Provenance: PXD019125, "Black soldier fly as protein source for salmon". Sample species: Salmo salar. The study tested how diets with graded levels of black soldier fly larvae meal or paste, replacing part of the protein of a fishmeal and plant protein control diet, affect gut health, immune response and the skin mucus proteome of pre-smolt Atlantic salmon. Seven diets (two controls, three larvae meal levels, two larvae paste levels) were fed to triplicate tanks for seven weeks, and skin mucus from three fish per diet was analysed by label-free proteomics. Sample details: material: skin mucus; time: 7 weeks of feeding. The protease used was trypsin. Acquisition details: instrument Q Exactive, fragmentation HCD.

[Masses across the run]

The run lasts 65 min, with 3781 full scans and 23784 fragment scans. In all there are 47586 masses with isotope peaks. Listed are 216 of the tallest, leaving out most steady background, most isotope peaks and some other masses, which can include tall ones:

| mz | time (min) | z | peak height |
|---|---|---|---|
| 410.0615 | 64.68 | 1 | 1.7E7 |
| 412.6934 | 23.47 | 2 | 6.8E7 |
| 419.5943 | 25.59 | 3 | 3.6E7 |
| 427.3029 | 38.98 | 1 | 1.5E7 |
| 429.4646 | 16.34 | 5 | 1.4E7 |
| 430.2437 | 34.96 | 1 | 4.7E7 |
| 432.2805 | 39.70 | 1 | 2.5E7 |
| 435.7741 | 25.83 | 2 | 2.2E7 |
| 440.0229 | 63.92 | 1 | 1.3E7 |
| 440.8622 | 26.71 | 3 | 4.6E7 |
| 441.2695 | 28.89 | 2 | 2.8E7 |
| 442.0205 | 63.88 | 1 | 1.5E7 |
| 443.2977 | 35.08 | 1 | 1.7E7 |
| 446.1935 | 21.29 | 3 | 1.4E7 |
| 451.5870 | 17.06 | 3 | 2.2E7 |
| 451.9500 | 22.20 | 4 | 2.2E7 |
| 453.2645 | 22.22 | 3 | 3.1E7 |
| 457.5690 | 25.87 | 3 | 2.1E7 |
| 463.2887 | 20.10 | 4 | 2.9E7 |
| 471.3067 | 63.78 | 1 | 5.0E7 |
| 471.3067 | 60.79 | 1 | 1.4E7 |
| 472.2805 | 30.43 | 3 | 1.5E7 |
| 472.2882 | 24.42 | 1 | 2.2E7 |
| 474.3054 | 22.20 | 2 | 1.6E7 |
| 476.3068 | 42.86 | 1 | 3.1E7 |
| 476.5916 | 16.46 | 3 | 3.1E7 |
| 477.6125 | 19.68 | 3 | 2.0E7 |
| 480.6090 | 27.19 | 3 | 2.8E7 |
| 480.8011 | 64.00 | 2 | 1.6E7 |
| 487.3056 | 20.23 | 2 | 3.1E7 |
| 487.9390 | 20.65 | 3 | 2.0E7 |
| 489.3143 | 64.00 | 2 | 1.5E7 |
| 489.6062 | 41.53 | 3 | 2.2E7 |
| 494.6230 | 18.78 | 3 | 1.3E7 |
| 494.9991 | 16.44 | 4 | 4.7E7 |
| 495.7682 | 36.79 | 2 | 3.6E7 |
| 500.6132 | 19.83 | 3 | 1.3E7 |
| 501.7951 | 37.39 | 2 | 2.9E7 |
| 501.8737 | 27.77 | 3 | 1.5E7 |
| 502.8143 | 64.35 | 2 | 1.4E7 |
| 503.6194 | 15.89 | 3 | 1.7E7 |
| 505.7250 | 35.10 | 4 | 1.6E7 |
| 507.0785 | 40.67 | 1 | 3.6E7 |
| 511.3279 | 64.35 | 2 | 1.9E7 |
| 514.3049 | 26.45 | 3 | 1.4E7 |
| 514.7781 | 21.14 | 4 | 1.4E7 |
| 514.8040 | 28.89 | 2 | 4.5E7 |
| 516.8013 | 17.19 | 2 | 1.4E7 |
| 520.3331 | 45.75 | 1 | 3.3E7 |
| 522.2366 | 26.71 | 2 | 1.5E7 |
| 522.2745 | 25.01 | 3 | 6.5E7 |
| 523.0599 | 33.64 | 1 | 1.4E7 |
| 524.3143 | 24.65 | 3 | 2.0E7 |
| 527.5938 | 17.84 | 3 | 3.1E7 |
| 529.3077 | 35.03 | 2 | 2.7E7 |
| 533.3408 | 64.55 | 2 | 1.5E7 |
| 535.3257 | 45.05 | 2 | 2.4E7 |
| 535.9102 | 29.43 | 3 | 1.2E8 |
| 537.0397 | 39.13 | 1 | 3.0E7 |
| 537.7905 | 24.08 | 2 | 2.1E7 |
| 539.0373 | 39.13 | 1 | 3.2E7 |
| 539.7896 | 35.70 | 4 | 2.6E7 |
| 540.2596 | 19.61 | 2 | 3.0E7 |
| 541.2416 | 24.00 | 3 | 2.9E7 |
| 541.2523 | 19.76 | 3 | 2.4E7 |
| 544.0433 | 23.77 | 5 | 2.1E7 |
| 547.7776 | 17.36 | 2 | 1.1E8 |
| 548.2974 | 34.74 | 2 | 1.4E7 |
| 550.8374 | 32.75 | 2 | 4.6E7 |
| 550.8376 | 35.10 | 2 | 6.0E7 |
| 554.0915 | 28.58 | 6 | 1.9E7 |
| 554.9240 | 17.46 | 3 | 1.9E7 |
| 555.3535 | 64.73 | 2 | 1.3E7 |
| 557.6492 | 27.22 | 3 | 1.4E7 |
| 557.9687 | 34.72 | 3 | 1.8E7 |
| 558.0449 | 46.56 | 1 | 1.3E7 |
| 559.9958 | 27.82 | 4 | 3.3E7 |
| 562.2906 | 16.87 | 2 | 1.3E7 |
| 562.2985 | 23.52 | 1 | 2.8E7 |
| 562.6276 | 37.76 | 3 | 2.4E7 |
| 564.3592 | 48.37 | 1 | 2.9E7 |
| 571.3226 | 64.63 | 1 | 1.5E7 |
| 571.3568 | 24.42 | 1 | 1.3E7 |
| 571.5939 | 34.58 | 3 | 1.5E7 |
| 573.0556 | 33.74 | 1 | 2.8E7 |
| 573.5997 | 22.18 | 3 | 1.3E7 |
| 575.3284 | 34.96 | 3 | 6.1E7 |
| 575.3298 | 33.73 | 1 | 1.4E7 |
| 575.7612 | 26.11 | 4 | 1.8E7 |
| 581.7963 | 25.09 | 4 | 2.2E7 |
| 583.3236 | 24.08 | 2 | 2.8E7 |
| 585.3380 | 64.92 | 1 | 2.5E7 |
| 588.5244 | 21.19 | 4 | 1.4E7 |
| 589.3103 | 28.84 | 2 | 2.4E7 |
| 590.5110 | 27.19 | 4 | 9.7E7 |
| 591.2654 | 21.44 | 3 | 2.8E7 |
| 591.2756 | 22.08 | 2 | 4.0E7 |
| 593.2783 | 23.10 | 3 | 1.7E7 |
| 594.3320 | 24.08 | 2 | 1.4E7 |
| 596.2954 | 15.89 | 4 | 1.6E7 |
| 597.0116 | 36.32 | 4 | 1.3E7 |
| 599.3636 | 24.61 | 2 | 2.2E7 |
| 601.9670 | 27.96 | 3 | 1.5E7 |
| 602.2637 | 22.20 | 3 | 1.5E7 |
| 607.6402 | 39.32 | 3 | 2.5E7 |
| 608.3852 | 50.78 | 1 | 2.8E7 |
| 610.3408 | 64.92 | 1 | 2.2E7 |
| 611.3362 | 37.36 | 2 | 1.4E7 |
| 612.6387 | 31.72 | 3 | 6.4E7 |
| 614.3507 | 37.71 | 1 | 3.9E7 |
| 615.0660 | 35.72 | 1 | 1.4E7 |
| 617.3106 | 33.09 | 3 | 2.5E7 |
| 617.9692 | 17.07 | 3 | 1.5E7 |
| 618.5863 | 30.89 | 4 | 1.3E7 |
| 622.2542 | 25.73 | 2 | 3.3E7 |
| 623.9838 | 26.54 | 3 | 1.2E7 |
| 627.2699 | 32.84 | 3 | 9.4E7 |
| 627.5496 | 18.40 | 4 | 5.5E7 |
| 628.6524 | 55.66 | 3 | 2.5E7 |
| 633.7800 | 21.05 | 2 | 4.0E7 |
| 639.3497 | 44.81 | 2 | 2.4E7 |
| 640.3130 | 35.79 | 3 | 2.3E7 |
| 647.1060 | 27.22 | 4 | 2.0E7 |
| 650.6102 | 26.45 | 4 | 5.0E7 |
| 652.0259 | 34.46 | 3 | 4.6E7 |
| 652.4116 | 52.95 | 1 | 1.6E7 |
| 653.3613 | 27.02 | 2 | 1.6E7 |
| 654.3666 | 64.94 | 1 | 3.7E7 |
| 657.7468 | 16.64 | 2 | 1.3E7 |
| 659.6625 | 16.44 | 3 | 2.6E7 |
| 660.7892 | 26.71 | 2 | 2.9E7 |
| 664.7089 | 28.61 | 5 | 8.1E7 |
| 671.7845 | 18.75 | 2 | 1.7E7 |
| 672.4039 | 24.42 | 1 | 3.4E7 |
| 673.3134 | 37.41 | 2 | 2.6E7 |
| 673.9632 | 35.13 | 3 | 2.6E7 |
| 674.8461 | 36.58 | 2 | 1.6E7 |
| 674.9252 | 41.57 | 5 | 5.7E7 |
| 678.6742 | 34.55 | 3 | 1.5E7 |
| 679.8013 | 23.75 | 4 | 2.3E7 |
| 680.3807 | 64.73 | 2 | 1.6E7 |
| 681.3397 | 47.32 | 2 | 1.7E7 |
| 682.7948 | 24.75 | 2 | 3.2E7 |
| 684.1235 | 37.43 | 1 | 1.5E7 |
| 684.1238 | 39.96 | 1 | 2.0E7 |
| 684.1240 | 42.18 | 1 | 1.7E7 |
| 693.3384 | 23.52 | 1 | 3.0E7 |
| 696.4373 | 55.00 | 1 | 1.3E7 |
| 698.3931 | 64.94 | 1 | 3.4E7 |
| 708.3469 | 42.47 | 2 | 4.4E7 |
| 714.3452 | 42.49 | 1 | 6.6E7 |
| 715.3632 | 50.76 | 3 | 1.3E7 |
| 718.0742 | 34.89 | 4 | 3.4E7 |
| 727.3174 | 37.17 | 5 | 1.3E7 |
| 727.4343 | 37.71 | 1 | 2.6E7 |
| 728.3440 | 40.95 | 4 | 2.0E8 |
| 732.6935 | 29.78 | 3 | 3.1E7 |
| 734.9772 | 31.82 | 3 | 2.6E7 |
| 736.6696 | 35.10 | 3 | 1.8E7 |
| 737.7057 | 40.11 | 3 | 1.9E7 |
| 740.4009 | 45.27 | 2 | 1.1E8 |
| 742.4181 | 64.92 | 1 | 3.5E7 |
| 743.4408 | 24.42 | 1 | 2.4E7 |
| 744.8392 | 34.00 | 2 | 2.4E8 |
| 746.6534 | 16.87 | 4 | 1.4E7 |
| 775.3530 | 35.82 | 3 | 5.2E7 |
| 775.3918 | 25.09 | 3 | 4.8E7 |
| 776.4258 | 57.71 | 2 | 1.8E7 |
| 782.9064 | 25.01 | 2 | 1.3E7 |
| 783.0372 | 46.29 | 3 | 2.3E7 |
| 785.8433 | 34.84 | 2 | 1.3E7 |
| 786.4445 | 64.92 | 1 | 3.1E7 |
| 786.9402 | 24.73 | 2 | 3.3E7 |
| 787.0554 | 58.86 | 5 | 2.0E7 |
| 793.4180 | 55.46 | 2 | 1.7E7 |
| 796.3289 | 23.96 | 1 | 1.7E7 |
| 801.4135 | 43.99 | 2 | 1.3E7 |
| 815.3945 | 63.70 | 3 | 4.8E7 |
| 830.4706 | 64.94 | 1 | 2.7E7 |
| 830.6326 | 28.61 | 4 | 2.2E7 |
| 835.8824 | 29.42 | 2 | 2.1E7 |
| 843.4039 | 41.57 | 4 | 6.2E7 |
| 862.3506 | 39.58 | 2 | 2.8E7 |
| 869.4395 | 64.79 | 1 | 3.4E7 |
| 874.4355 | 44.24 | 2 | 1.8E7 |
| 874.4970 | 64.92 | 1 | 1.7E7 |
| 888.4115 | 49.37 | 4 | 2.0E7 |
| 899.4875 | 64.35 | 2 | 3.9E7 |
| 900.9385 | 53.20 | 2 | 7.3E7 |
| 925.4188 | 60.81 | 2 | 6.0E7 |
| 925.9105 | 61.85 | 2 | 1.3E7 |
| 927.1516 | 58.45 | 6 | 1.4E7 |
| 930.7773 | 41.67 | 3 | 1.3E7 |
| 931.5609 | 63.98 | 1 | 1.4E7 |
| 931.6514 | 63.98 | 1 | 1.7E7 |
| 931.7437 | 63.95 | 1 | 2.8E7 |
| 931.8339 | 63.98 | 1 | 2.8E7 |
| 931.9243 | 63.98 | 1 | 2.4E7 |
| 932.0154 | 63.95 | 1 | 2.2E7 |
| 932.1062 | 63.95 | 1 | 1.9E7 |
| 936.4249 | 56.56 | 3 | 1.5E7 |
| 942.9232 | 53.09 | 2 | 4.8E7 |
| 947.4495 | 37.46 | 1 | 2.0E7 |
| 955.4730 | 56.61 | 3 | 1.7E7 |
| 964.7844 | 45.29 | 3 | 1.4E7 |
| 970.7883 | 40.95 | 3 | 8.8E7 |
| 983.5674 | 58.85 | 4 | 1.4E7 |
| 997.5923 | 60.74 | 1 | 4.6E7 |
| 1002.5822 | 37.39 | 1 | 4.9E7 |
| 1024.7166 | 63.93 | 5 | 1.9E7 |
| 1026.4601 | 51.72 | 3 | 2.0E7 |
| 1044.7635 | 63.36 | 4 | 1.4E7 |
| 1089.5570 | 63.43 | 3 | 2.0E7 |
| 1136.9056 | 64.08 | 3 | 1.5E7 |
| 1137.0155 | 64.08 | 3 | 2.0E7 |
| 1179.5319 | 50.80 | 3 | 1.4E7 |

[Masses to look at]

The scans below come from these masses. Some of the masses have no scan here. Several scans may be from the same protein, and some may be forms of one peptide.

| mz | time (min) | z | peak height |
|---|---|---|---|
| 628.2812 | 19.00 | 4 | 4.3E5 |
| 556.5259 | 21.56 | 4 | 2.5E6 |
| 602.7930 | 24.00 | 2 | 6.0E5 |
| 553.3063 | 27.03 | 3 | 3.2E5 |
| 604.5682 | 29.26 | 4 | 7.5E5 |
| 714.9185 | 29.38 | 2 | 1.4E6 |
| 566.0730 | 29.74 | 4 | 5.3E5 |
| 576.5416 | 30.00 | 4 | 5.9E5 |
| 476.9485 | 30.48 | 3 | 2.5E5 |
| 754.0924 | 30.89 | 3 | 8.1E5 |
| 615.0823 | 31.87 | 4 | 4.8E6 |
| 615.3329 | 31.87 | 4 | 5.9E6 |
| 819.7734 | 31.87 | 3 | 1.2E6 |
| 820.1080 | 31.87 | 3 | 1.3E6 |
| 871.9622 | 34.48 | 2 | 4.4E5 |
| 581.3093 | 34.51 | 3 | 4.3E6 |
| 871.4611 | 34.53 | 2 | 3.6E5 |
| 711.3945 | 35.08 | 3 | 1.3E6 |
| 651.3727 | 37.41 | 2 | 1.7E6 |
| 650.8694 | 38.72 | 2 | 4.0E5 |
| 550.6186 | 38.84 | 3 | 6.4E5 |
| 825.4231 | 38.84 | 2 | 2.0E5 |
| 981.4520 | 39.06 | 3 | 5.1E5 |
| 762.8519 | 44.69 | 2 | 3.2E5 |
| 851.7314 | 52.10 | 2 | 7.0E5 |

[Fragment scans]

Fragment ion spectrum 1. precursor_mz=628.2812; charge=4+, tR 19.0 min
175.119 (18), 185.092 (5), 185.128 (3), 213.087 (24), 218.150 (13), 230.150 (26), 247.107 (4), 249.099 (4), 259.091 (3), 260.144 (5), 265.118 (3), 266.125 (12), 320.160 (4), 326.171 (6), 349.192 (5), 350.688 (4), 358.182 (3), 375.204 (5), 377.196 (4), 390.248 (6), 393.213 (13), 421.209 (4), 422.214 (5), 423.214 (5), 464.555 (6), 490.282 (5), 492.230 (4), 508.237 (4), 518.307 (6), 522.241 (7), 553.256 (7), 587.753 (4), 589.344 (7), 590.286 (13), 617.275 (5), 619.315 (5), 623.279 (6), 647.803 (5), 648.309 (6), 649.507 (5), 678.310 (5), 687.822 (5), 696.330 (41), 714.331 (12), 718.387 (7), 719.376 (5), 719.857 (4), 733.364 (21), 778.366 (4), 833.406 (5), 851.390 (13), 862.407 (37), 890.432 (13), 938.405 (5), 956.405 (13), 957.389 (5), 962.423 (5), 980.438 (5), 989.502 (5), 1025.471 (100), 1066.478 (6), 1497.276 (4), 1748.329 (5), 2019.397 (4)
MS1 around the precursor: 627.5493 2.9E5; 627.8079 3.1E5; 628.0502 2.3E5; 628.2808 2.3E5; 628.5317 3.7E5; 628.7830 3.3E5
Assignment: MKYTSSEEYPDLSQHNNHMAK
Confidence: 99%
Source protein: creatine kinase (KCRT, B5X6F1)
Fragment annotation:
218.150: y2
260.144: b2
326.171: internal-PDL
349.192: y3
375.204: internal-KYT-H2O
393.213: internal-KYT
423.214: b3
464.555: y12+++
590.286: y10++
647.803: y11++
648.309: y11++ iso1
687.822: y12-NH3++
696.330: y12++
714.331: y6
851.390: y7
938.405: b8-H2O
956.405: b8
962.423: y8-NH3
1066.478: y9
Further peaks fit a co-eluting peptide: HQGVMVGMGQKDSYVGDEAQSKR, 4+, precursor 627.55. Ions: y1 175.119, b2 266.125, y3 390.248, b4 422.214, y4 518.307, b5 553.256, y5 589.344, y6 718.387, y8 890.432, y9 989.502, b10 1025.471

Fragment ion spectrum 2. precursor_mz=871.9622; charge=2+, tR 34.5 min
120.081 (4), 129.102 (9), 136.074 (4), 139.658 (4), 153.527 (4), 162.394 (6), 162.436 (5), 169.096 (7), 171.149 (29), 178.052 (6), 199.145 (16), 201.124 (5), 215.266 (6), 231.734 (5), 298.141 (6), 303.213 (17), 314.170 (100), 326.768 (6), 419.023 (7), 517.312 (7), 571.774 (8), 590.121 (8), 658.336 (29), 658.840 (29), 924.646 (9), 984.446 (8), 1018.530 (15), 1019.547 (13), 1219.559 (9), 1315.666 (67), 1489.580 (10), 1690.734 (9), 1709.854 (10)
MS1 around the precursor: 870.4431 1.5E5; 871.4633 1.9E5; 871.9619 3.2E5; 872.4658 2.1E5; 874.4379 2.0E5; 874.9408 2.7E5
Assignment: VVDLPAEC(cam)ELVVDRK picked at isotope +1
Confidence: 90%
Source protein: Beta-microseminoprotein isoform X1 (msmb, A0ABM3E494)
Fragment annotation:
129.102: y1-H2O
169.096: internal-PA
171.149: a2
199.145: b2
298.141: internal-PAE
303.213: y2
314.170: b3
517.312: y4
658.336: y11++
658.840: y11++ iso1
1018.530: y8
1315.666: y11

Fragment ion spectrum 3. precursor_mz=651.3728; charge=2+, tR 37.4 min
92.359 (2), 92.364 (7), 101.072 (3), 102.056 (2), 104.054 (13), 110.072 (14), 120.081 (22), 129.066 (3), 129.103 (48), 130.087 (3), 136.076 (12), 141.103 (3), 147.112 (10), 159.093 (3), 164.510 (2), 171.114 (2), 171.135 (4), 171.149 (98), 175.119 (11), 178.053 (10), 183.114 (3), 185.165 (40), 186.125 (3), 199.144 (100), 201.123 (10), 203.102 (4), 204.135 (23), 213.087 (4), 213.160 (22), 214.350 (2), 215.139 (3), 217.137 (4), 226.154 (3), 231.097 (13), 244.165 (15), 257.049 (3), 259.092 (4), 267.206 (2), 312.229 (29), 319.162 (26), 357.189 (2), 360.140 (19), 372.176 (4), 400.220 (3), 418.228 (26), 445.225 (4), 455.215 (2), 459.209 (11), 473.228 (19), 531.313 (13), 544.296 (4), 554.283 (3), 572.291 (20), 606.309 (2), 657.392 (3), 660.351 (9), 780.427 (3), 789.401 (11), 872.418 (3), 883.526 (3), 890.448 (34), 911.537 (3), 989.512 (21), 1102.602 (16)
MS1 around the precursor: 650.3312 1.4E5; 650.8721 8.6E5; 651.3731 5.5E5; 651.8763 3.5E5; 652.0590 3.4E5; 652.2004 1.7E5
Assignment: VVIVTEELVDGK picked at isotope +1
Confidence: 50%
Could also be: VVIVTEEIVDGK picked at isotope +1, probability 50%
Mass alone cannot separate the I and L versions.
Source protein: Keratin, type I cytoskeletal 13 (LOC106564961, A0A1S3L7Q7) (or a close relative)
Fragment annotation, assuming the first:
102.056: imm(E)
129.103: y1-H2O
130.087: y1-NH3
147.112: y1
171.149: a2
183.114: internal-VT-H2O
185.165: internal-VI-CO
186.125: y2-H2O
199.144: b2
201.123: internal-VT
203.102: internal-TE-CO
204.135: y2
213.087: internal-TE-H2O
213.160: internal-VI
231.097: internal-TE
259.092: internal-EE
312.229: b3
319.162: y3
360.140: internal-TEE
372.176: internal-EEL
400.220: y4-H2O
418.228: y4
459.209: internal-VTEE
473.228: internal-TEEL
531.313: y5
660.351: y6
789.401: y7
890.448: y8
989.512: y9
1102.602: y10

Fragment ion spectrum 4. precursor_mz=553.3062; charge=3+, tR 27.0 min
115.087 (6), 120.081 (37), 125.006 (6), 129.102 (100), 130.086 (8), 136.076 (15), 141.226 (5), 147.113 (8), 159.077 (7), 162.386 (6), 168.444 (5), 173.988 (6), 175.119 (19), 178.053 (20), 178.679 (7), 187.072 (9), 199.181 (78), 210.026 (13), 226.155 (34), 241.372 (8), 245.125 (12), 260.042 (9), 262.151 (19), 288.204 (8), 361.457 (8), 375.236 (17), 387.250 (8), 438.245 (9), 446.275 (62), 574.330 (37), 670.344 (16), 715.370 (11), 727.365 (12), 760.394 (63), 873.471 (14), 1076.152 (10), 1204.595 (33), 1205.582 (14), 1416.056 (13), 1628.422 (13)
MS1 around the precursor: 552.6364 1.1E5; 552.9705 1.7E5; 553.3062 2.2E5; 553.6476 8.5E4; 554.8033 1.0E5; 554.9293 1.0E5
Assignment: ILPKSDEIGEQALSR picked at isotope +2
Confidence: 99%
Source protein: Hemoglobin subunit alpha-4 (HBA4, B5XD73) (or a close relative)
Fragment annotation:
159.077: internal-GE-CO
175.119: y1
187.072: internal-GE
199.181: a2
226.155: internal-PK
245.125: y2-NH3
262.151: y2
375.236: y3
446.275: y4
574.330: y5
670.344: internal-PKSDEI
715.370: y13++
760.394: y7
873.471: y8
1204.595: y11

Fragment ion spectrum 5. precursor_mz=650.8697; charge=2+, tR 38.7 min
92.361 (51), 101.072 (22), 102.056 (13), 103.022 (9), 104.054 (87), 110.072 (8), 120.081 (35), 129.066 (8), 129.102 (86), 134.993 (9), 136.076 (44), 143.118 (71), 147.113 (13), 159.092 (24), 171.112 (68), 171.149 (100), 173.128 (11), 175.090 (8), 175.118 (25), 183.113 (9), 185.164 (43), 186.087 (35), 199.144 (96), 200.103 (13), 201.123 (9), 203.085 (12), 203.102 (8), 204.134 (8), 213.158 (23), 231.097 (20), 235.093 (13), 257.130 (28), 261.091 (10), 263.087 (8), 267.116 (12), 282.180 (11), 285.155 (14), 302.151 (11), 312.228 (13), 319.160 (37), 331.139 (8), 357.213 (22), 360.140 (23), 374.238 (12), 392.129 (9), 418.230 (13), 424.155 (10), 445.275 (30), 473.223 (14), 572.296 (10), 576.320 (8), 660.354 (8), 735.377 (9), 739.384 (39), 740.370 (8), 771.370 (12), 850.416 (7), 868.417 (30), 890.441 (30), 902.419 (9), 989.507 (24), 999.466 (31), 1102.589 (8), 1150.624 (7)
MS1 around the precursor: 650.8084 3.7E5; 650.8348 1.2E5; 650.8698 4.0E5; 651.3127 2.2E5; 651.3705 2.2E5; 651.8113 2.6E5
Assignment: VVIVTEELVDGK
Confidence: 50%
Could also be: VVIVTEEIVDGK, probability 50%
Mass alone cannot separate the I and L versions.
Source protein: Keratin, type I cytoskeletal 13 (LOC106564961, A0A1S3L7Q7) (or a close relative)
Fragment annotation, assuming the first:
102.056: imm(E)
129.102: y1-H2O
147.113: y1
171.149: a2
199.144: b2
204.134: y2
312.228: b3
319.160: y3
360.140: internal-TEE
418.230: y4
473.223: internal-TEEL
660.354: y6
890.441: y8
989.507: y9
1102.589: y10
Further peaks fit a co-eluting peptide: VAMMEYMAQVK, 2+, precursor 650.81. Ions: b2 171.112, b3 302.151, y3 374.238, y4 445.275, y5 576.320, y7 868.417, y8 999.466

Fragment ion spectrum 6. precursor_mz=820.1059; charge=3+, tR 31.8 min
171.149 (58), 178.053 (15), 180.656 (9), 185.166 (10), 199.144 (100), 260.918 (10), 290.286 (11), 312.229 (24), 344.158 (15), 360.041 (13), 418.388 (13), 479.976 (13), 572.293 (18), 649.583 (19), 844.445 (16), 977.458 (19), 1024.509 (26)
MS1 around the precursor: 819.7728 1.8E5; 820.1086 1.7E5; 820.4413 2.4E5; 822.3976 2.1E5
Assignment: VVIVTEELVDGKVVSTSETKHTS picked at isotope +1
Confidence: 60%
Source protein: Keratin, type I cytoskeletal 13 (LOC106564961, A0A1S3L7Q7) (or a close relative), if the peptide is right
Fragment annotation:
171.149: a2
199.144: b2
312.229: b3
344.158: y3
844.445: y16++
977.458: y9

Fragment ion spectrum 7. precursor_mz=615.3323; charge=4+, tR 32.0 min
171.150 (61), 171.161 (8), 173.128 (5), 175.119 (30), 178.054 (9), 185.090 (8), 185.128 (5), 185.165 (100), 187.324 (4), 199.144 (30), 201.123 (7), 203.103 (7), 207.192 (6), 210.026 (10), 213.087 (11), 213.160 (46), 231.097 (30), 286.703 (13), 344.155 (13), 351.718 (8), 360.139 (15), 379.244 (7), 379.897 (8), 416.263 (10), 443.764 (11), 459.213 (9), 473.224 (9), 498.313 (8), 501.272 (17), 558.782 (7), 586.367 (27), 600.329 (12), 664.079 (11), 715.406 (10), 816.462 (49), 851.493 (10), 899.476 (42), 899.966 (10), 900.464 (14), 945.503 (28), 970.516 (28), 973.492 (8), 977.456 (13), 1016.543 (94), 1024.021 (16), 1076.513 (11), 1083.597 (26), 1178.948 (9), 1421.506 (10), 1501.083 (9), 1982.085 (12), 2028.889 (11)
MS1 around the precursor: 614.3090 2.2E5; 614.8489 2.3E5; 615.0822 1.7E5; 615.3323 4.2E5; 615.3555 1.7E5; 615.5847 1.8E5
Assignment: VVIVTEELVDGKVVSTSETKHTS picked at isotope +1
Confidence: 90%
Source protein: Keratin, type I cytoskeletal 13 (LOC106564961, A0A1S3L7Q7) (or a close relative)
Fragment annotation:
171.150: a2
199.144: b2
344.155: y3
899.966: y17-H2O++
900.464: y17-NH3++
973.492: y18++
977.456: y9
1024.021: y19++
1076.513: y10

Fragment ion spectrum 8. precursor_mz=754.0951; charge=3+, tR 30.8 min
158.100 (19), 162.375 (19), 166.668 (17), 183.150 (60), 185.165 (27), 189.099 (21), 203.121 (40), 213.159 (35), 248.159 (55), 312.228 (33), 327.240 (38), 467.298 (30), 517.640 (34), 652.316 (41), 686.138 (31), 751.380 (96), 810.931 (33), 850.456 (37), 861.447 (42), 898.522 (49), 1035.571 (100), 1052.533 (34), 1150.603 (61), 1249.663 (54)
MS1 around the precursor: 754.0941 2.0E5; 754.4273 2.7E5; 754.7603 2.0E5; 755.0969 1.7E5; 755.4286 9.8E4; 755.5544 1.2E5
Assignment: KVVIVTEELVDGKVVSTSETK
Confidence: 50%
Could also be: KVVIVTEEIVDGKVVSTSETK, probability 50%
Mass alone cannot separate the I and L versions.
Source protein: Keratin, type I cytoskeletal 13 (LOC106564961, A0A1S3L7Q7) (or a close relative)
Fragment annotation, assuming the first:
185.165: internal-VI-CO
213.159: internal-VI
248.159: y2
312.228: internal-VVI
327.240: b3
652.316: y6
751.380: y7
810.931: y15++
850.456: y8
861.447: y16++
898.522: b8
1035.571: y10
1150.603: y11
1249.663: y12

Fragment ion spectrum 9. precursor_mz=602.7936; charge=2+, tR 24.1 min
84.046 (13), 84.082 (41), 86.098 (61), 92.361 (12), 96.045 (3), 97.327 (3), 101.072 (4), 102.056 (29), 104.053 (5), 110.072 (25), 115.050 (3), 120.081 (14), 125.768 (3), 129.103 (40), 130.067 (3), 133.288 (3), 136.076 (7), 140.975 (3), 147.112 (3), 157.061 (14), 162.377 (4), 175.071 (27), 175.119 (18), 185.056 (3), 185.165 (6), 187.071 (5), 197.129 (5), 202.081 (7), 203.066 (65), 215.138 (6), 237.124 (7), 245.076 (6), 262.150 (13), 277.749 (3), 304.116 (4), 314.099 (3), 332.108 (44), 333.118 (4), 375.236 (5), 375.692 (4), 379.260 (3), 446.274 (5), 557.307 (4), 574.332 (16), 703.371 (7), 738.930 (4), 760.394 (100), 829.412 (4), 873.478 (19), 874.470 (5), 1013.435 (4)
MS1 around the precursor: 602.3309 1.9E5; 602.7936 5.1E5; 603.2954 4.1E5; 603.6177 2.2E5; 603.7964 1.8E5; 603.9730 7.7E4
Assignment: SDEIGEQALSR
Confidence: 99%
Source protein: Hemoglobin subunit alpha-4 (HBA4, B5XD73) (or a close relative)
Fragment annotation:
84.046: imm(E-H2O)
86.098: imm(L/I)
101.072: imm(Q)
102.056: imm(E)
175.071: a2
175.119: y1
185.056: b2-H2O
187.071: internal-GE
203.066: b2
245.076: internal-DE
262.150: y2
304.116: a3
314.099: b3-H2O
332.108: b3
375.236: y3
446.274: y4
557.307: y5-NH3
574.332: y5
703.371: y6
760.394: y7
873.478: y8
1013.435: b10-NH3

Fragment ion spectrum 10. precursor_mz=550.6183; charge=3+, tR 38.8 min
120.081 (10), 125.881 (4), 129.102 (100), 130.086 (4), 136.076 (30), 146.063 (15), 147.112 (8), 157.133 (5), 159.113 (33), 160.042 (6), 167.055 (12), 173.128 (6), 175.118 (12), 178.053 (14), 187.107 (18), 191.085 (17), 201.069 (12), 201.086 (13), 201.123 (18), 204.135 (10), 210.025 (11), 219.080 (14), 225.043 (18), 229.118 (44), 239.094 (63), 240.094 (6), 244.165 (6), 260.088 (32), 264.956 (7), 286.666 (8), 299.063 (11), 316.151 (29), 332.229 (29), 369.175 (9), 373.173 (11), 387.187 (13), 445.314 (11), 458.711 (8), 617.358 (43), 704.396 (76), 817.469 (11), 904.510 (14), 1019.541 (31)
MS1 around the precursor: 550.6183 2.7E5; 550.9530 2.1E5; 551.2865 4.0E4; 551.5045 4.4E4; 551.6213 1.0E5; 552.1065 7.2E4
Assignment: MSVEALDSLSGDLKGK
Confidence: 99%
Source protein: creatine kinase (KCRT, B5X6F1)
Fragment annotation:
129.102: y1-H2O
130.086: y1-NH3
147.112: y1
187.107: y2-NH3
191.085: a2
201.069: b2-H2O
204.135: y2
219.080: b2
260.088: internal-SGD
316.151: internal-SVE
332.229: y3
373.173: internal-LSGD
387.187: internal-SVEA
445.314: y4
617.358: y6
704.396: y7
904.510: y9
1019.541: y10

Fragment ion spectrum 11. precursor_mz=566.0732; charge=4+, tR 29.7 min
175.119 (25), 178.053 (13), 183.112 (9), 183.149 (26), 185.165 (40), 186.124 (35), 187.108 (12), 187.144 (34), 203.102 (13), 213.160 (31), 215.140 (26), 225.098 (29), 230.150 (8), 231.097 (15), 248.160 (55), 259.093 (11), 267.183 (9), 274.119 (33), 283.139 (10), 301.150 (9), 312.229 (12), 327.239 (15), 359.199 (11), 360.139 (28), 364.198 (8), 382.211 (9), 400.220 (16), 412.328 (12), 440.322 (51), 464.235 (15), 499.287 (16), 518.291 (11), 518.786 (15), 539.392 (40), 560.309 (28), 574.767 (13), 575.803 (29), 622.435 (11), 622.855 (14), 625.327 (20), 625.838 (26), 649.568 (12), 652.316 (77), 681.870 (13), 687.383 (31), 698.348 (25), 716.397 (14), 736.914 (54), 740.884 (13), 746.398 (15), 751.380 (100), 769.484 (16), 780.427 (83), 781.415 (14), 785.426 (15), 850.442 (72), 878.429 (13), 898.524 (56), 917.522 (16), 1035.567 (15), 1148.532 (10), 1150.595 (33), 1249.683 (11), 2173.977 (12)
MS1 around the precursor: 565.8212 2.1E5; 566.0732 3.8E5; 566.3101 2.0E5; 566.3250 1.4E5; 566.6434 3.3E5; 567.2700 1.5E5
Assignment: KVVIVTEELVDGKVVSTSETK picked at isotope +1
Confidence: 50%
Could also be: KVVIVTEEIVDGKVVSTSETK picked at isotope +1, probability 50%
Mass alone cannot separate the I and L versions.
Source protein: Keratin, type I cytoskeletal 13 (LOC106564961, A0A1S3L7Q7) (or a close relative)
Fragment annotation, assuming the first:
185.165: internal-VI-CO
186.124: internal-GK
187.108: internal-VS
203.102: internal-TE-CO
213.160: internal-VI
230.150: y2-H2O
231.097: internal-TE
248.160: y2
259.093: internal-EE
301.150: internal-DGK
312.229: internal-VVI
327.239: b3
360.139: internal-TEE
400.220: internal-VDGK
412.328: a4
440.322: b4
464.235: y4
518.291: y10++
539.392: b5
575.803: y11++
622.435: b6-H2O
625.327: y12++
652.316: y6
681.870: y13++
746.398: y14++
751.380: y7
769.484: b7
850.442: y8
898.524: b8
1035.567: y10
1150.595: y11

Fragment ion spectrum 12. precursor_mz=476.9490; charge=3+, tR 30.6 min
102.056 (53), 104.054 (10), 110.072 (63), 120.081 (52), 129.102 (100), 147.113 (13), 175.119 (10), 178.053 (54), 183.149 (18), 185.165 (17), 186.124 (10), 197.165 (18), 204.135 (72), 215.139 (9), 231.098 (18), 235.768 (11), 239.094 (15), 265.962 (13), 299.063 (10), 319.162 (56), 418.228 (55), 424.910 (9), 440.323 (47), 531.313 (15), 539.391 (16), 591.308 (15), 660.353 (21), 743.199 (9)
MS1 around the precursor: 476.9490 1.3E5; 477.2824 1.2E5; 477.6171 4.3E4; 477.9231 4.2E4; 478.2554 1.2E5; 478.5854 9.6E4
Assignment: KVVIVTEELVDGK
Confidence: 50%
Could also be: KVVIVTEEIVDGK, probability 50%
Mass alone cannot separate the I and L versions.
Source protein: Keratin, type I cytoskeletal 13 (LOC106564961, A0A1S3L7Q7) (or a close relative)
Fragment annotation, assuming the first:
102.056: imm(E)
129.102: y1-H2O
147.113: y1
186.124: y2-H2O
204.135: y2
319.162: y3
418.228: y4
440.323: b4
531.313: y5
539.391: b5
660.353: y6

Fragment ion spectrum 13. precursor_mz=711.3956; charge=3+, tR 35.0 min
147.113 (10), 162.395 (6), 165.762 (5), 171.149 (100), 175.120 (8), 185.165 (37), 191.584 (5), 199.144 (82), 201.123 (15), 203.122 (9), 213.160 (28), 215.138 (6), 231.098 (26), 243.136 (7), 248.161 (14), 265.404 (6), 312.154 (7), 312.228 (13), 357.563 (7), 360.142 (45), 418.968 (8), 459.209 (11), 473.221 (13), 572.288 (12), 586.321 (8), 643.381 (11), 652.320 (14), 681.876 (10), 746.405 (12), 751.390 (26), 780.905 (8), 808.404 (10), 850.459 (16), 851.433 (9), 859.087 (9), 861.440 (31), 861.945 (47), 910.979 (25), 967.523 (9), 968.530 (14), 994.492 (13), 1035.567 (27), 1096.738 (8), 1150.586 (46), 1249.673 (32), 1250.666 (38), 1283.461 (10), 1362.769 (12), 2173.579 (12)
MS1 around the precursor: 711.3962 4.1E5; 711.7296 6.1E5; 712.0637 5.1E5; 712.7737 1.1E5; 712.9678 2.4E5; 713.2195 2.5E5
Assignment: VVIVTEELVDGKVVSTSETK
Confidence: 50%
Could also be: VVIVTEEIVDGKVVSTSETK, probability 50%
Mass alone cannot separate the I and L versions.
Source protein: Keratin, type I cytoskeletal 13 (LOC106564961, A0A1S3L7Q7) (or a close relative)
Fragment annotation, assuming the first:
147.113: y1
171.149: a2
185.165: internal-VI-CO
199.144: b2
201.123: internal-VT
213.160: internal-VI
215.138: internal-EL-CO
231.098: internal-TE
243.136: internal-EL
248.161: y2
312.228: b3
360.142: internal-TEE
459.209: internal-VTEE
652.320: y6
681.876: y13++
746.405: y14++
751.390: y7
850.459: y8
861.440: y16++
861.945: y16++ iso1
910.979: y17++
967.523: y18++
1035.567: y10
1150.586: y11
1249.673: y12
1250.666: y12 iso1
1362.769: y13

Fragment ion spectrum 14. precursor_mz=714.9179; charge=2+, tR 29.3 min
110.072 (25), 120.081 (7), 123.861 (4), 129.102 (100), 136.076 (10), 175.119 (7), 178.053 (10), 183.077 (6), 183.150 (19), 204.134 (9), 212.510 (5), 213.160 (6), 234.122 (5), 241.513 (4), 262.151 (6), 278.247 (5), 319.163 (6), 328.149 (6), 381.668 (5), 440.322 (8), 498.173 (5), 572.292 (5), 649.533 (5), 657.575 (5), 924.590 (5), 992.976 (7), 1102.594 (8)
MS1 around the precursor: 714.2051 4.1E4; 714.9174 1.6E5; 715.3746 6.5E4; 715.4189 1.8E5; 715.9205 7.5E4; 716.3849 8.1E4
Assignment: KVVIVTEELVDGK
Confidence: 45%
Could also be: KVVIVTEEIVDGK, probability 45%
Mass alone cannot separate the I and L versions.
Source protein: Keratin, type I cytoskeletal 13 (LOC106564961, A0A1S3L7Q7) (or a close relative)
Fragment annotation, assuming the first:
129.102: y1-H2O
204.134: y2
319.163: y3
440.322: b4
1102.594: y10

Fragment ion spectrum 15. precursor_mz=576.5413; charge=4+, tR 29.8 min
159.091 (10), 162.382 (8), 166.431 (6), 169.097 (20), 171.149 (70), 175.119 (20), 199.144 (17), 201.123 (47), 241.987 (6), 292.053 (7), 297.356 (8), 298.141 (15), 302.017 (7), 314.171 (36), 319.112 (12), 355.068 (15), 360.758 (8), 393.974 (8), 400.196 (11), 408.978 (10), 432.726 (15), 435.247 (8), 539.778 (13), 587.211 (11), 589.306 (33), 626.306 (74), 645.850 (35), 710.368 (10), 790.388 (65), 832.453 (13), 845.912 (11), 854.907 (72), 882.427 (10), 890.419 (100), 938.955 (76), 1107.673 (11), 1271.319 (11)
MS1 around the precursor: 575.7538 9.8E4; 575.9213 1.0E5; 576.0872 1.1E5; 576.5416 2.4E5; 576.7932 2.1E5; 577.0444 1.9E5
Assignment: VVDLPAEC(cam)ELVVDRKAC(cam)SSR
Confidence: 99%
Source protein: Beta-microseminoprotein isoform X1 (msmb, A0ABM3E494)
Fragment annotation:
169.097: internal-PA
171.149: a2
175.119: y1
199.144: b2
298.141: internal-PAE
314.171: b3
432.726: y7++
539.778: y9++
587.211: internal-PAEC(cam)E
589.306: y10++
626.306: y16+++
645.850: y11++
710.368: y12++
790.388: y13++
845.912: y14-H2O++
854.907: y14++
890.419: y15++
938.955: y16++

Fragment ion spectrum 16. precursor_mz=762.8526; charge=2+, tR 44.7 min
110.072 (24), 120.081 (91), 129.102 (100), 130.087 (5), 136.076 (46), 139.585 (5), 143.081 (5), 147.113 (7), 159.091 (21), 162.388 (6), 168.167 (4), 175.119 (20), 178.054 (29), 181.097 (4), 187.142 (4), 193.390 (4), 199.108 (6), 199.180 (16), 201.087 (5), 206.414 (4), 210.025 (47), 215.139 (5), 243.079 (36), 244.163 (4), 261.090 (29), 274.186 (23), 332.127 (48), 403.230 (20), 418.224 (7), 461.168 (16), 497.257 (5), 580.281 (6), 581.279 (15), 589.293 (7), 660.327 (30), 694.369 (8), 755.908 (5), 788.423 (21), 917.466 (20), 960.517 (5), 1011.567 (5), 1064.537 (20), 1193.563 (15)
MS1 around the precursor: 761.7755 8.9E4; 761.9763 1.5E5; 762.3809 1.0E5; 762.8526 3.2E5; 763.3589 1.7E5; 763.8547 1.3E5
Assignment: (ac)-SMAEFEKAADEVR
Confidence: 99%
Source protein: Acyl-CoA-binding protein (ACBP, B5X5W4)
Fragment annotation:
120.081: imm(F)
143.081: internal-AA
175.119: y1
201.087: internal-AE
243.079: b2-H2O
261.090: b2
274.186: y2
332.127: b3
403.230: y3
461.168: b4
589.293: y5
660.327: y6
788.423: y7
917.466: y8
1064.537: y9
1193.563: y10

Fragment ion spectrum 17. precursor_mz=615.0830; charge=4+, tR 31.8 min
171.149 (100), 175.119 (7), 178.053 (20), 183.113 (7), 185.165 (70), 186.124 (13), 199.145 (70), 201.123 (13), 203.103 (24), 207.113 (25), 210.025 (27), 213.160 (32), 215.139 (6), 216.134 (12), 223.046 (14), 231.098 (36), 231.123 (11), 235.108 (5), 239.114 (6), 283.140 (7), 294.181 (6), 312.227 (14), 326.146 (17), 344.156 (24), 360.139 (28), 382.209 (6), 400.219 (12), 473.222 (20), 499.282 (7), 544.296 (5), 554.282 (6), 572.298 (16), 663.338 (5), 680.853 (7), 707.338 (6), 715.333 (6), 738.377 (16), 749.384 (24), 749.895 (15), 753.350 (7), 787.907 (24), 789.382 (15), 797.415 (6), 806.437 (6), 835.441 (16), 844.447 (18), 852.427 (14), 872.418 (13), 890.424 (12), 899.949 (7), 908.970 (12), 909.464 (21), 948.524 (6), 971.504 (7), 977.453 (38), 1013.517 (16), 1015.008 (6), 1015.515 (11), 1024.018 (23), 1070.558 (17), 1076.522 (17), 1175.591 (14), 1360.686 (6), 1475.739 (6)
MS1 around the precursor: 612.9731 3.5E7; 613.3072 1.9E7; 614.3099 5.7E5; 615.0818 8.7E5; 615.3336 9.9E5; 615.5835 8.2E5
Assignment: VVIVTEELVDGKVVSTSETKHTS
Confidence: 99%
Source protein: Keratin, type I cytoskeletal 13 (LOC106564961, A0A1S3L7Q7) (or a close relative)
Fragment annotation:
171.149: a2
183.113: internal-VT-H2O
185.165: internal-VI-CO
186.124: internal-GK
199.145: b2
201.123: internal-VT
203.103: internal-TE-CO
213.160: internal-VI
231.098: internal-TE
239.114: internal-HT
312.227: b3
326.146: y3-H2O
344.156: y3
360.139: internal-TEE
400.219: internal-VDGK
473.222: internal-TEEL
680.853: y13++
738.377: y14++
787.907: y15++
789.382: y7
835.441: y16-H2O++
844.447: y16++
872.418: y8-H2O
890.424: y8
908.970: y17++
909.464: y17++ iso1
977.453: y9
1015.008: y19-H2O++
1015.515: y19-H2O++ iso1
1024.018: y19++
1076.522: y10
1175.591: y11
1475.739: y14

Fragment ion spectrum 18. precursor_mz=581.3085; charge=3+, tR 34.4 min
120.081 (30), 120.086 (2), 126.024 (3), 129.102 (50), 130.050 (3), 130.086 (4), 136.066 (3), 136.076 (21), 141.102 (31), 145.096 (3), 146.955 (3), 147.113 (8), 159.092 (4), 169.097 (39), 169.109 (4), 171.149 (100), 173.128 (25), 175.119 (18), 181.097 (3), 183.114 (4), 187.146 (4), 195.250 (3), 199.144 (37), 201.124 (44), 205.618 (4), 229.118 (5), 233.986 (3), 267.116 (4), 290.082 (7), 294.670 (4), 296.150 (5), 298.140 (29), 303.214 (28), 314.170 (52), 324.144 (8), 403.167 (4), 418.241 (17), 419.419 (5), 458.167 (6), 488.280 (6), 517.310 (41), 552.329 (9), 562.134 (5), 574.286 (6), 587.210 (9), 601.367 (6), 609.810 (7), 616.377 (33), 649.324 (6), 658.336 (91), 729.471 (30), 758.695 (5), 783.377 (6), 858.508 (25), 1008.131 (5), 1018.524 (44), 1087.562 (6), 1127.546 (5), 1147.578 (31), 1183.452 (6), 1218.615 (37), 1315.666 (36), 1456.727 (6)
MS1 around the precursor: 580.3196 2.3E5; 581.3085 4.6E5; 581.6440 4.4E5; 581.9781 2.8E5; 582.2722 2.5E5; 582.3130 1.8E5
Relative to scan 15, this peptide measures about 561.23 Da lighter. Recurring here: scan 15's b2 and b3. Shifted by that mass, divided by the ion's charge: scan 15's y15++ to 609.810 (y10++ here), y16++ to 658.336 (y11++ here).
Assignment: VVDLPAEC(cam)ELVVDRK
Confidence: 99%
Source protein: Beta-microseminoprotein isoform X1 (msmb, A0ABM3E494)
Fragment annotation:
129.102: y1-H2O
130.086: y1-NH3
141.102: internal-PA-CO
147.113: y1
169.097: internal-PA
171.149: a2
199.144: b2
201.124: internal-DL-CO
229.118: internal-DL
290.082: internal-EC(cam)
298.140: internal-PAE
303.214: y2
314.170: b3
403.167: internal-C(cam)EL
418.241: y3
458.167: internal-PAEC(cam)
517.310: y4
587.210: internal-PAEC(cam)E
609.810: y10++
616.377: y5
658.336: y11++
858.508: y7
1147.578: y9
1218.615: y10
1315.666: y11

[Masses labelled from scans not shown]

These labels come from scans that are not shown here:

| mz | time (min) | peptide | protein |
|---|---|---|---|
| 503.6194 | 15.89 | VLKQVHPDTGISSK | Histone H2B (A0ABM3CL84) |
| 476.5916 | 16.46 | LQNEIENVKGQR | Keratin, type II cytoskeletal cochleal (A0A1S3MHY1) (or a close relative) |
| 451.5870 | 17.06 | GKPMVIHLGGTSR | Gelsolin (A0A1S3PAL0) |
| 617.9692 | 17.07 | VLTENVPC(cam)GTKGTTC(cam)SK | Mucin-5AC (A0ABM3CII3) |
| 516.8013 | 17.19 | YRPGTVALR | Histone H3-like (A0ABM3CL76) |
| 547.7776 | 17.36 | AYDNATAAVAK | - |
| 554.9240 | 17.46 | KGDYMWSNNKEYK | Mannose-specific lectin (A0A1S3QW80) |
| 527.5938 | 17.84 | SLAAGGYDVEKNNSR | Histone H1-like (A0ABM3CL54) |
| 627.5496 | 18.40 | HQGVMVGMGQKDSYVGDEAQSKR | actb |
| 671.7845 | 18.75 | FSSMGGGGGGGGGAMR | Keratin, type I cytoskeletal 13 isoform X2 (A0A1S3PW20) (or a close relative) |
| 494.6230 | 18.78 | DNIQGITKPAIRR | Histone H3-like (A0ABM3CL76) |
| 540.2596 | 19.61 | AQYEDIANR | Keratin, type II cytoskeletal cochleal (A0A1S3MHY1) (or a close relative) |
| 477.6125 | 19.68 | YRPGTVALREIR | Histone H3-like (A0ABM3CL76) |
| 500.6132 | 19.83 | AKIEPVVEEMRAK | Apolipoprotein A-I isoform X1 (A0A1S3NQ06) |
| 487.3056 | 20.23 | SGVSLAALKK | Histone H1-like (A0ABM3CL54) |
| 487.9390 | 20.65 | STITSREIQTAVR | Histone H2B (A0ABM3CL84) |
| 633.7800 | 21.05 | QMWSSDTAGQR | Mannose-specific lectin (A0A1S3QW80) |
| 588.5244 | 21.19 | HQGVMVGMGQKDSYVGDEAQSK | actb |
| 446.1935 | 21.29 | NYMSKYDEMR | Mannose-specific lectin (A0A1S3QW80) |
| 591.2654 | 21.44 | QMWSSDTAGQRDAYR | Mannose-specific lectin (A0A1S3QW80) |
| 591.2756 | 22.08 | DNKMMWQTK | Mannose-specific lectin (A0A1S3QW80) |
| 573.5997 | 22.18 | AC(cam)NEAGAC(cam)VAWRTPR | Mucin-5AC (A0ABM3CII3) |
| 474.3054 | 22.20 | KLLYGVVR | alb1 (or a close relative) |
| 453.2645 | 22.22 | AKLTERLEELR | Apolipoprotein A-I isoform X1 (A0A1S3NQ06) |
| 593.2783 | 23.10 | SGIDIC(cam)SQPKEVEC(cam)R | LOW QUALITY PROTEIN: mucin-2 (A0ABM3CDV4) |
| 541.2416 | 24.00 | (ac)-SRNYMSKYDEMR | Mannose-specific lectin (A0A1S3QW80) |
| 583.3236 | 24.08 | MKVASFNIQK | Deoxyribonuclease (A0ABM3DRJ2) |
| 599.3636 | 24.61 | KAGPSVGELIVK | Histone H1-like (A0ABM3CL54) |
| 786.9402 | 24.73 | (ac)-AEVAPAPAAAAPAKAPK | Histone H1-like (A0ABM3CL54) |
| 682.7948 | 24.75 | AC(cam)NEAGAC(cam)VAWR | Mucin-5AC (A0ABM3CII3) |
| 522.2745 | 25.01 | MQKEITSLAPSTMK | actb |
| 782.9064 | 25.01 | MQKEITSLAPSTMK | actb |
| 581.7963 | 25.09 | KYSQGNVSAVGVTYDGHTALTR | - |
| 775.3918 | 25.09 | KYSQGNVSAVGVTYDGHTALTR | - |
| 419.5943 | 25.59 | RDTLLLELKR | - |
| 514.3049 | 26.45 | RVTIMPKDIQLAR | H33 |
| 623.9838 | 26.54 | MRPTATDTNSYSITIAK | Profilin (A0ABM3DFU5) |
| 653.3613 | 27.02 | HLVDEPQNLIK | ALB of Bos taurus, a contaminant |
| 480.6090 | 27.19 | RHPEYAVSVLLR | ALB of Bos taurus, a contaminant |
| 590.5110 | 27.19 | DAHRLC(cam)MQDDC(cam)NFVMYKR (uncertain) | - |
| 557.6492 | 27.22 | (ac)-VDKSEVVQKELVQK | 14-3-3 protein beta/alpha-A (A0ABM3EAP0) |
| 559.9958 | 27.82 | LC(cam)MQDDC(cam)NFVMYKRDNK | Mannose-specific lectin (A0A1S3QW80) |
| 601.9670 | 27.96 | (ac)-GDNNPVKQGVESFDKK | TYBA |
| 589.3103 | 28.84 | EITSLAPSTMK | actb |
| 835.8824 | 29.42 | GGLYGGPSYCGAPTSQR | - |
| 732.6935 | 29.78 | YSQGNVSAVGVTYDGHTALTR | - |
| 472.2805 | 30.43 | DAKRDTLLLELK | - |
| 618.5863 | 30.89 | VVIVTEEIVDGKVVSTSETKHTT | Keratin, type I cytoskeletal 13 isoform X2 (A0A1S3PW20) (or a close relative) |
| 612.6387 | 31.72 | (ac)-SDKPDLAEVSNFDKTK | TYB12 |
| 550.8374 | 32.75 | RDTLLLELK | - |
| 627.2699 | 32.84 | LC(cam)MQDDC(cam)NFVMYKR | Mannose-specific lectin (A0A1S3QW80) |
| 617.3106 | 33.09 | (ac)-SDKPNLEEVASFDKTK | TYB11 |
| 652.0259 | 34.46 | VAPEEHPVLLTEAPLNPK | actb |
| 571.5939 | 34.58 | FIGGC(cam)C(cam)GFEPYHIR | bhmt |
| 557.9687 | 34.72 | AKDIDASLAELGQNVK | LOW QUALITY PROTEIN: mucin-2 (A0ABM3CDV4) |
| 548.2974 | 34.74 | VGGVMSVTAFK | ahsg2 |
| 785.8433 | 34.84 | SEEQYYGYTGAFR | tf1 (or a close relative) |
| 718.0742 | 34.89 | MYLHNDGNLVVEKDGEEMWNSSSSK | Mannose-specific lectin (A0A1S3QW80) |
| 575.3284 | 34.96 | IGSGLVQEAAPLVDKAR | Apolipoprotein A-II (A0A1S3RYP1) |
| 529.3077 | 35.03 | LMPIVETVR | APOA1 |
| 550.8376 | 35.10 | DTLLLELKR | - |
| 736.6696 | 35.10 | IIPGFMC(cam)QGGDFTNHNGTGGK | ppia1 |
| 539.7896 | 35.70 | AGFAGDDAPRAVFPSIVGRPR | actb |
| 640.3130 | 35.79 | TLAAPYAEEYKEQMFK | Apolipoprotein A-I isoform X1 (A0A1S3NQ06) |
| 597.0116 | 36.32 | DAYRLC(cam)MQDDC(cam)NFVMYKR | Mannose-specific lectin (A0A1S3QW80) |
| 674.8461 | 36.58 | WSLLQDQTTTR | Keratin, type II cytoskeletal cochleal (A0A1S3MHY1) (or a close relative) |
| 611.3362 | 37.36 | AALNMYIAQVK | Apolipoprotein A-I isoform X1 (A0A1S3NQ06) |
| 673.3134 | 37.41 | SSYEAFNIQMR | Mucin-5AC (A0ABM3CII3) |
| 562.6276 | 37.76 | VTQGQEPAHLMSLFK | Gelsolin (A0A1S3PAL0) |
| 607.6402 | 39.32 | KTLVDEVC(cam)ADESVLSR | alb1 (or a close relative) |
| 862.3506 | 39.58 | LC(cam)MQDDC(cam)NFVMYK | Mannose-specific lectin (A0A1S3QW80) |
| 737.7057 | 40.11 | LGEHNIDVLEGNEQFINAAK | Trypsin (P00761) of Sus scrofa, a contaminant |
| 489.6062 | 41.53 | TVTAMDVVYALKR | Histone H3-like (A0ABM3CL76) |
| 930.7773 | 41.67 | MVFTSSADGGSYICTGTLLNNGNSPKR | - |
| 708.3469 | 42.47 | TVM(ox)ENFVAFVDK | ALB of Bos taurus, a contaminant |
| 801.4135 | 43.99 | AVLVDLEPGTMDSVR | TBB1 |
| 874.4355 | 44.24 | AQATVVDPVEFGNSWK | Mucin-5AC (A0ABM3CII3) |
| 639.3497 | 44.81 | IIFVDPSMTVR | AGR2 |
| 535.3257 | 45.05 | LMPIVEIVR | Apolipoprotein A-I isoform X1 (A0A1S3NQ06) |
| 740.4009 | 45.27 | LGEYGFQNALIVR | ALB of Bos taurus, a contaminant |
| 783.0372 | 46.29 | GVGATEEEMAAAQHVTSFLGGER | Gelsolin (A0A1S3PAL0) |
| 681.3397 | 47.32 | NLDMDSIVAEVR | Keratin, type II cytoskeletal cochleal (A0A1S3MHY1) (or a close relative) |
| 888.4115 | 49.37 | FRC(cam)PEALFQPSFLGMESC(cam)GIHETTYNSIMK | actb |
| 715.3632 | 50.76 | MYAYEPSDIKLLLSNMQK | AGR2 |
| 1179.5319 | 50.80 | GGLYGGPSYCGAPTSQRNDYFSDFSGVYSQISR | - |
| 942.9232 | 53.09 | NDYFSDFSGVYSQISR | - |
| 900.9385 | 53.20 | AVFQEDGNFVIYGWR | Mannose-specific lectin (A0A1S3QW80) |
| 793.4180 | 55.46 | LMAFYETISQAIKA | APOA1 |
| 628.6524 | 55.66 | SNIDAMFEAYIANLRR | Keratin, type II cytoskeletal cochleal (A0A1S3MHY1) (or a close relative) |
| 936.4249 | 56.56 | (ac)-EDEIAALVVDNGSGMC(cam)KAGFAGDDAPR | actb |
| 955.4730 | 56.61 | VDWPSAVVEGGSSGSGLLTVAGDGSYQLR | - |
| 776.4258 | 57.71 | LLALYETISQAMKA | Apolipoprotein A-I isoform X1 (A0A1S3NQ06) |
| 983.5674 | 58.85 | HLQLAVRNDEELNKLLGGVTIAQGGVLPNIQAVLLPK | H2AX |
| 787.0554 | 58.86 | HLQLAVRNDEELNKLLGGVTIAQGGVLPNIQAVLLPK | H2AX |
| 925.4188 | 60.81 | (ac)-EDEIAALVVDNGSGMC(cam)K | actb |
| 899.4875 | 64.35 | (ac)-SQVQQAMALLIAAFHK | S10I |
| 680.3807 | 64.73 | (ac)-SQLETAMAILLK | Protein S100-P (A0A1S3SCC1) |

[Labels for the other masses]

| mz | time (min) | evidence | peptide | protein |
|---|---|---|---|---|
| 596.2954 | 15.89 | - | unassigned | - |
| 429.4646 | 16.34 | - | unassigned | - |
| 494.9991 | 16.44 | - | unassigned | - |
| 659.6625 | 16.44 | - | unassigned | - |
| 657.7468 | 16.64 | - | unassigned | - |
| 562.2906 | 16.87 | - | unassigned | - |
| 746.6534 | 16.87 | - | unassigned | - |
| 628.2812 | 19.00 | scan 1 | MKYTSSEEYPDLSQHNNHMAK | KCRT |
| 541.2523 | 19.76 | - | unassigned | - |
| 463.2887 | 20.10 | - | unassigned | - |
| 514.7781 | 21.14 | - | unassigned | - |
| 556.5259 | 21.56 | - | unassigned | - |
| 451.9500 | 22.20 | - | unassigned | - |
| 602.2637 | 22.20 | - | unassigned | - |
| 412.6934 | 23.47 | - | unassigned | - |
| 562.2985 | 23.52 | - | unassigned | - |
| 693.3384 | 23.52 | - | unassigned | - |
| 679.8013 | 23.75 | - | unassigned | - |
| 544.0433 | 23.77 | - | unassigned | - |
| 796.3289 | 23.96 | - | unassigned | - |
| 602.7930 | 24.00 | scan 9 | SDEIGEQALSR | HBA4 (or a close relative) |
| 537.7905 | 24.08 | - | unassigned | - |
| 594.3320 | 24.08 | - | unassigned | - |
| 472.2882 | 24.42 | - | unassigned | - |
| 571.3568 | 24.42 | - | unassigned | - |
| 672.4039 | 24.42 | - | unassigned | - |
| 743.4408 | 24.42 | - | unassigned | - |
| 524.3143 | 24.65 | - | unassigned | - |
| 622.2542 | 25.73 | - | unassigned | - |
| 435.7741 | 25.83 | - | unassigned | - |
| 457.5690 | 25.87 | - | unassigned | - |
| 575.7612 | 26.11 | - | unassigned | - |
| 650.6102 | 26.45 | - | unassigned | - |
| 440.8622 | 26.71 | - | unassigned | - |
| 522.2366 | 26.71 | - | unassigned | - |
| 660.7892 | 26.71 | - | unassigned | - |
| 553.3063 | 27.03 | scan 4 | ILPKSDEIGEQALSR picked at isotope +2 | HBA4 (or a close relative) |
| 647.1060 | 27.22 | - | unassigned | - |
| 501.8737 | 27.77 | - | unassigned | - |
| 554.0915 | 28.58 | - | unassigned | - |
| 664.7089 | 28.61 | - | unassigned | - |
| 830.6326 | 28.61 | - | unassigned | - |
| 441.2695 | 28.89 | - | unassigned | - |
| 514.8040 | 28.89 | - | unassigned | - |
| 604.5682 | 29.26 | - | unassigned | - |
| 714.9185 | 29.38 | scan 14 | KVVIVTEELVDGK (I or L uncertain) | Keratin, type I cytoskeletal 13 (A0A1S3L7Q7) (or a close relative) |
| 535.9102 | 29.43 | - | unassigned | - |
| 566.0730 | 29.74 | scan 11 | KVVIVTEELVDGKVVSTSETK picked at isotope +1 (I or L uncertain) | Keratin, type I cytoskeletal 13 (A0A1S3L7Q7) (or a close relative) |
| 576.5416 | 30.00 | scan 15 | VVDLPAEC(cam)ELVVDRKAC(cam)SSR | msmb |
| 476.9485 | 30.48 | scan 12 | KVVIVTEELVDGK (I or L uncertain) | Keratin, type I cytoskeletal 13 (A0A1S3L7Q7) (or a close relative) |
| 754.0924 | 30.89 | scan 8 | KVVIVTEELVDGKVVSTSETK (I or L uncertain) | Keratin, type I cytoskeletal 13 (A0A1S3L7Q7) (or a close relative) |
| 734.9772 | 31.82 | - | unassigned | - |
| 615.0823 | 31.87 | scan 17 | VVIVTEELVDGKVVSTSETKHTS | Keratin, type I cytoskeletal 13 (A0A1S3L7Q7) (or a close relative) |
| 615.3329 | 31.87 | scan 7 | VVIVTEELVDGKVVSTSETKHTS picked at isotope +1 | Keratin, type I cytoskeletal 13 (A0A1S3L7Q7) (or a close relative) |
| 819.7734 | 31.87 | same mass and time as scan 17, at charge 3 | VVIVTEELVDGKVVSTSETKHTS | Keratin, type I cytoskeletal 13 (A0A1S3L7Q7) (or a close relative) |
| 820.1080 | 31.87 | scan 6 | VVIVTEELVDGKVVSTSETKHTS picked at isotope +1 (uncertain) | Keratin, type I cytoskeletal 13 (A0A1S3L7Q7) (or a close relative), if the peptide is right |
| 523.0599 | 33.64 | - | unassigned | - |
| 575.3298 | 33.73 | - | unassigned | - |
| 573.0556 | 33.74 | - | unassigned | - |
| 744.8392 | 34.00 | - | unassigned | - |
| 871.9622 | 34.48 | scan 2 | VVDLPAEC(cam)ELVVDRK picked at isotope +1 | msmb |
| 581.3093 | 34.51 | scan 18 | VVDLPAEC(cam)ELVVDRK | msmb |
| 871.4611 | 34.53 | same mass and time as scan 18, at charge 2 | VVDLPAEC(cam)ELVVDRK | msmb |
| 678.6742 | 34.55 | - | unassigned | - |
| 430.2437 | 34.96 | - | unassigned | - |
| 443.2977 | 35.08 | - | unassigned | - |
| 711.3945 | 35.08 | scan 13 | VVIVTEELVDGKVVSTSETK (I or L uncertain) | Keratin, type I cytoskeletal 13 (A0A1S3L7Q7) (or a close relative) |
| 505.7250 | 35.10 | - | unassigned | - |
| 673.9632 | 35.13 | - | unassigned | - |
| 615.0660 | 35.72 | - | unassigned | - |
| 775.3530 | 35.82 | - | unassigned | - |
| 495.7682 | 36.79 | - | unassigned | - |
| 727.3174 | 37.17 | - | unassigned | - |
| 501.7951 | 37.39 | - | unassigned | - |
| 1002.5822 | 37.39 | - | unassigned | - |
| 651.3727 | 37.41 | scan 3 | VVIVTEELVDGK picked at isotope +1 (I or L uncertain) | Keratin, type I cytoskeletal 13 (A0A1S3L7Q7) (or a close relative) |
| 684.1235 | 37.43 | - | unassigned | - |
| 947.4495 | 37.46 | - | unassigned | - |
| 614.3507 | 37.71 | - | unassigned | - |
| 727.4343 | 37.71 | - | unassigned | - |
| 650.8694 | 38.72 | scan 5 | VVIVTEELVDGK (I or L uncertain) | Keratin, type I cytoskeletal 13 (A0A1S3L7Q7) (or a close relative) |
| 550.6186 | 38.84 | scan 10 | MSVEALDSLSGDLKGK | KCRT |
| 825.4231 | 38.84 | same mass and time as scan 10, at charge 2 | MSVEALDSLSGDLKGK | KCRT |
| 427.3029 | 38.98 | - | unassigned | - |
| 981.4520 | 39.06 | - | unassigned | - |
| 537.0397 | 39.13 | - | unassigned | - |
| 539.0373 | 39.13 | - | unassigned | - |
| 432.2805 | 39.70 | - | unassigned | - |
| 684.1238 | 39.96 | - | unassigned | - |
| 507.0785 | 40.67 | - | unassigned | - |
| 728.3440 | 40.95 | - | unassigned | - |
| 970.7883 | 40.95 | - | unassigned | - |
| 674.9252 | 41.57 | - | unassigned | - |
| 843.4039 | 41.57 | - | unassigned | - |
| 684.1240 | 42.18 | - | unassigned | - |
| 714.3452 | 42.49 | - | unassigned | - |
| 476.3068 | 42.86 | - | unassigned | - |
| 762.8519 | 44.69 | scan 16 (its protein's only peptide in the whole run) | (ac)-SMAEFEKAADEVR | ACBP (rests on one peptide) |
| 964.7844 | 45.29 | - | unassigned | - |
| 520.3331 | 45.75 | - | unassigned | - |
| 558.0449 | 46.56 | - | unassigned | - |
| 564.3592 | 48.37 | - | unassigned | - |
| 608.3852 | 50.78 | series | probably an ethoxylated polymer, in a series with steps of C2H4O | - |
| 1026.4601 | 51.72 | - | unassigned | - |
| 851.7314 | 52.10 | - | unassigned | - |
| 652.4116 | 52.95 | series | probably an ethoxylated polymer, in a series with steps of C2H4O | - |
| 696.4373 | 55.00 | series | probably an ethoxylated polymer, in a series with steps of C2H4O | - |
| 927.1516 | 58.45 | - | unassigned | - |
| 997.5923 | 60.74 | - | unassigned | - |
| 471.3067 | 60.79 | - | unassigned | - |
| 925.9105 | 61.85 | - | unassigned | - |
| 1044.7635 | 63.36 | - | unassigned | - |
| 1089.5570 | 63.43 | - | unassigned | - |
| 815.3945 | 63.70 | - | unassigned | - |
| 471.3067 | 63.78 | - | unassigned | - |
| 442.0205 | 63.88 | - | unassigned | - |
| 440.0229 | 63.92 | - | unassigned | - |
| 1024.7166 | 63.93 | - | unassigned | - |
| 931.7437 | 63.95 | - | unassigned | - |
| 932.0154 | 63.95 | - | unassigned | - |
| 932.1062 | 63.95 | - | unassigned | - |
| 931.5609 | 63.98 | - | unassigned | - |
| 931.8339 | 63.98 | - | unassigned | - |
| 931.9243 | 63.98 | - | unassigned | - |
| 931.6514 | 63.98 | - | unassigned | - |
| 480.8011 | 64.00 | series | probably an ethoxylated polymer, in a series with steps of C2H4O | - |
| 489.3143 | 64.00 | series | probably an ethoxylated polymer, in a series with steps of C2H4O | - |
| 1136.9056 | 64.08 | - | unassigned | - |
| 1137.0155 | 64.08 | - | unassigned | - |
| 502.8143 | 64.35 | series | probably an ethoxylated polymer, in a series with steps of C2H4O | - |
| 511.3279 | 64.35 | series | probably an ethoxylated polymer, in a series with steps of C2H4O | - |
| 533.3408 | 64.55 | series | probably an ethoxylated polymer, in a series with steps of C2H4O | - |
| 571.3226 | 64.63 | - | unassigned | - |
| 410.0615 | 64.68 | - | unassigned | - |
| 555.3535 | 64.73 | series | probably an ethoxylated polymer, in a series with steps of C2H4O | - |
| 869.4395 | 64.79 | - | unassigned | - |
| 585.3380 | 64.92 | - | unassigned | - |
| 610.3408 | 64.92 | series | probably an ethoxylated polymer, in a series with steps of C2H4O | - |
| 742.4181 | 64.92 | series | probably an ethoxylated polymer, in a series with steps of C2H4O | - |
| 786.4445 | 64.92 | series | probably an ethoxylated polymer, in a series with steps of C2H4O | - |
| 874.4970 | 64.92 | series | probably an ethoxylated polymer, in a series with steps of C2H4O | - |
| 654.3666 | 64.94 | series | probably an ethoxylated polymer, in a series with steps of C2H4O | - |
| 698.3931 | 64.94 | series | probably an ethoxylated polymer, in a series with steps of C2H4O | - |
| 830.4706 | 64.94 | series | probably an ethoxylated polymer, in a series with steps of C2H4O | - |

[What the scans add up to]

- Scans 1 and 10: 2 peptides of creatine kinase (KCRT, B5X6F1). These scans cover residues 12-32 and 157-172 of its 381 residues.
- Scans 2, 15 and 18: 2 peptides of Beta-microseminoprotein isoform X1 (msmb, A0ABM3E494). These scans cover residues 91-110 of its 129 residues.
- Scans 3, 5, 7, 8, 11, 12, 13, 14 and 17: 5 peptides of Keratin, type I cytoskeletal 13 (LOC106564961, A0A1S3L7Q7). These scans cover residues 472-495 of its 495 residues. Scan 6 may belong here too.
- Scans 4 and 9: 2 peptides of Hemoglobin subunit alpha-4 (HBA4, B5XD73). These scans cover residues 18-32 of its 143 residues.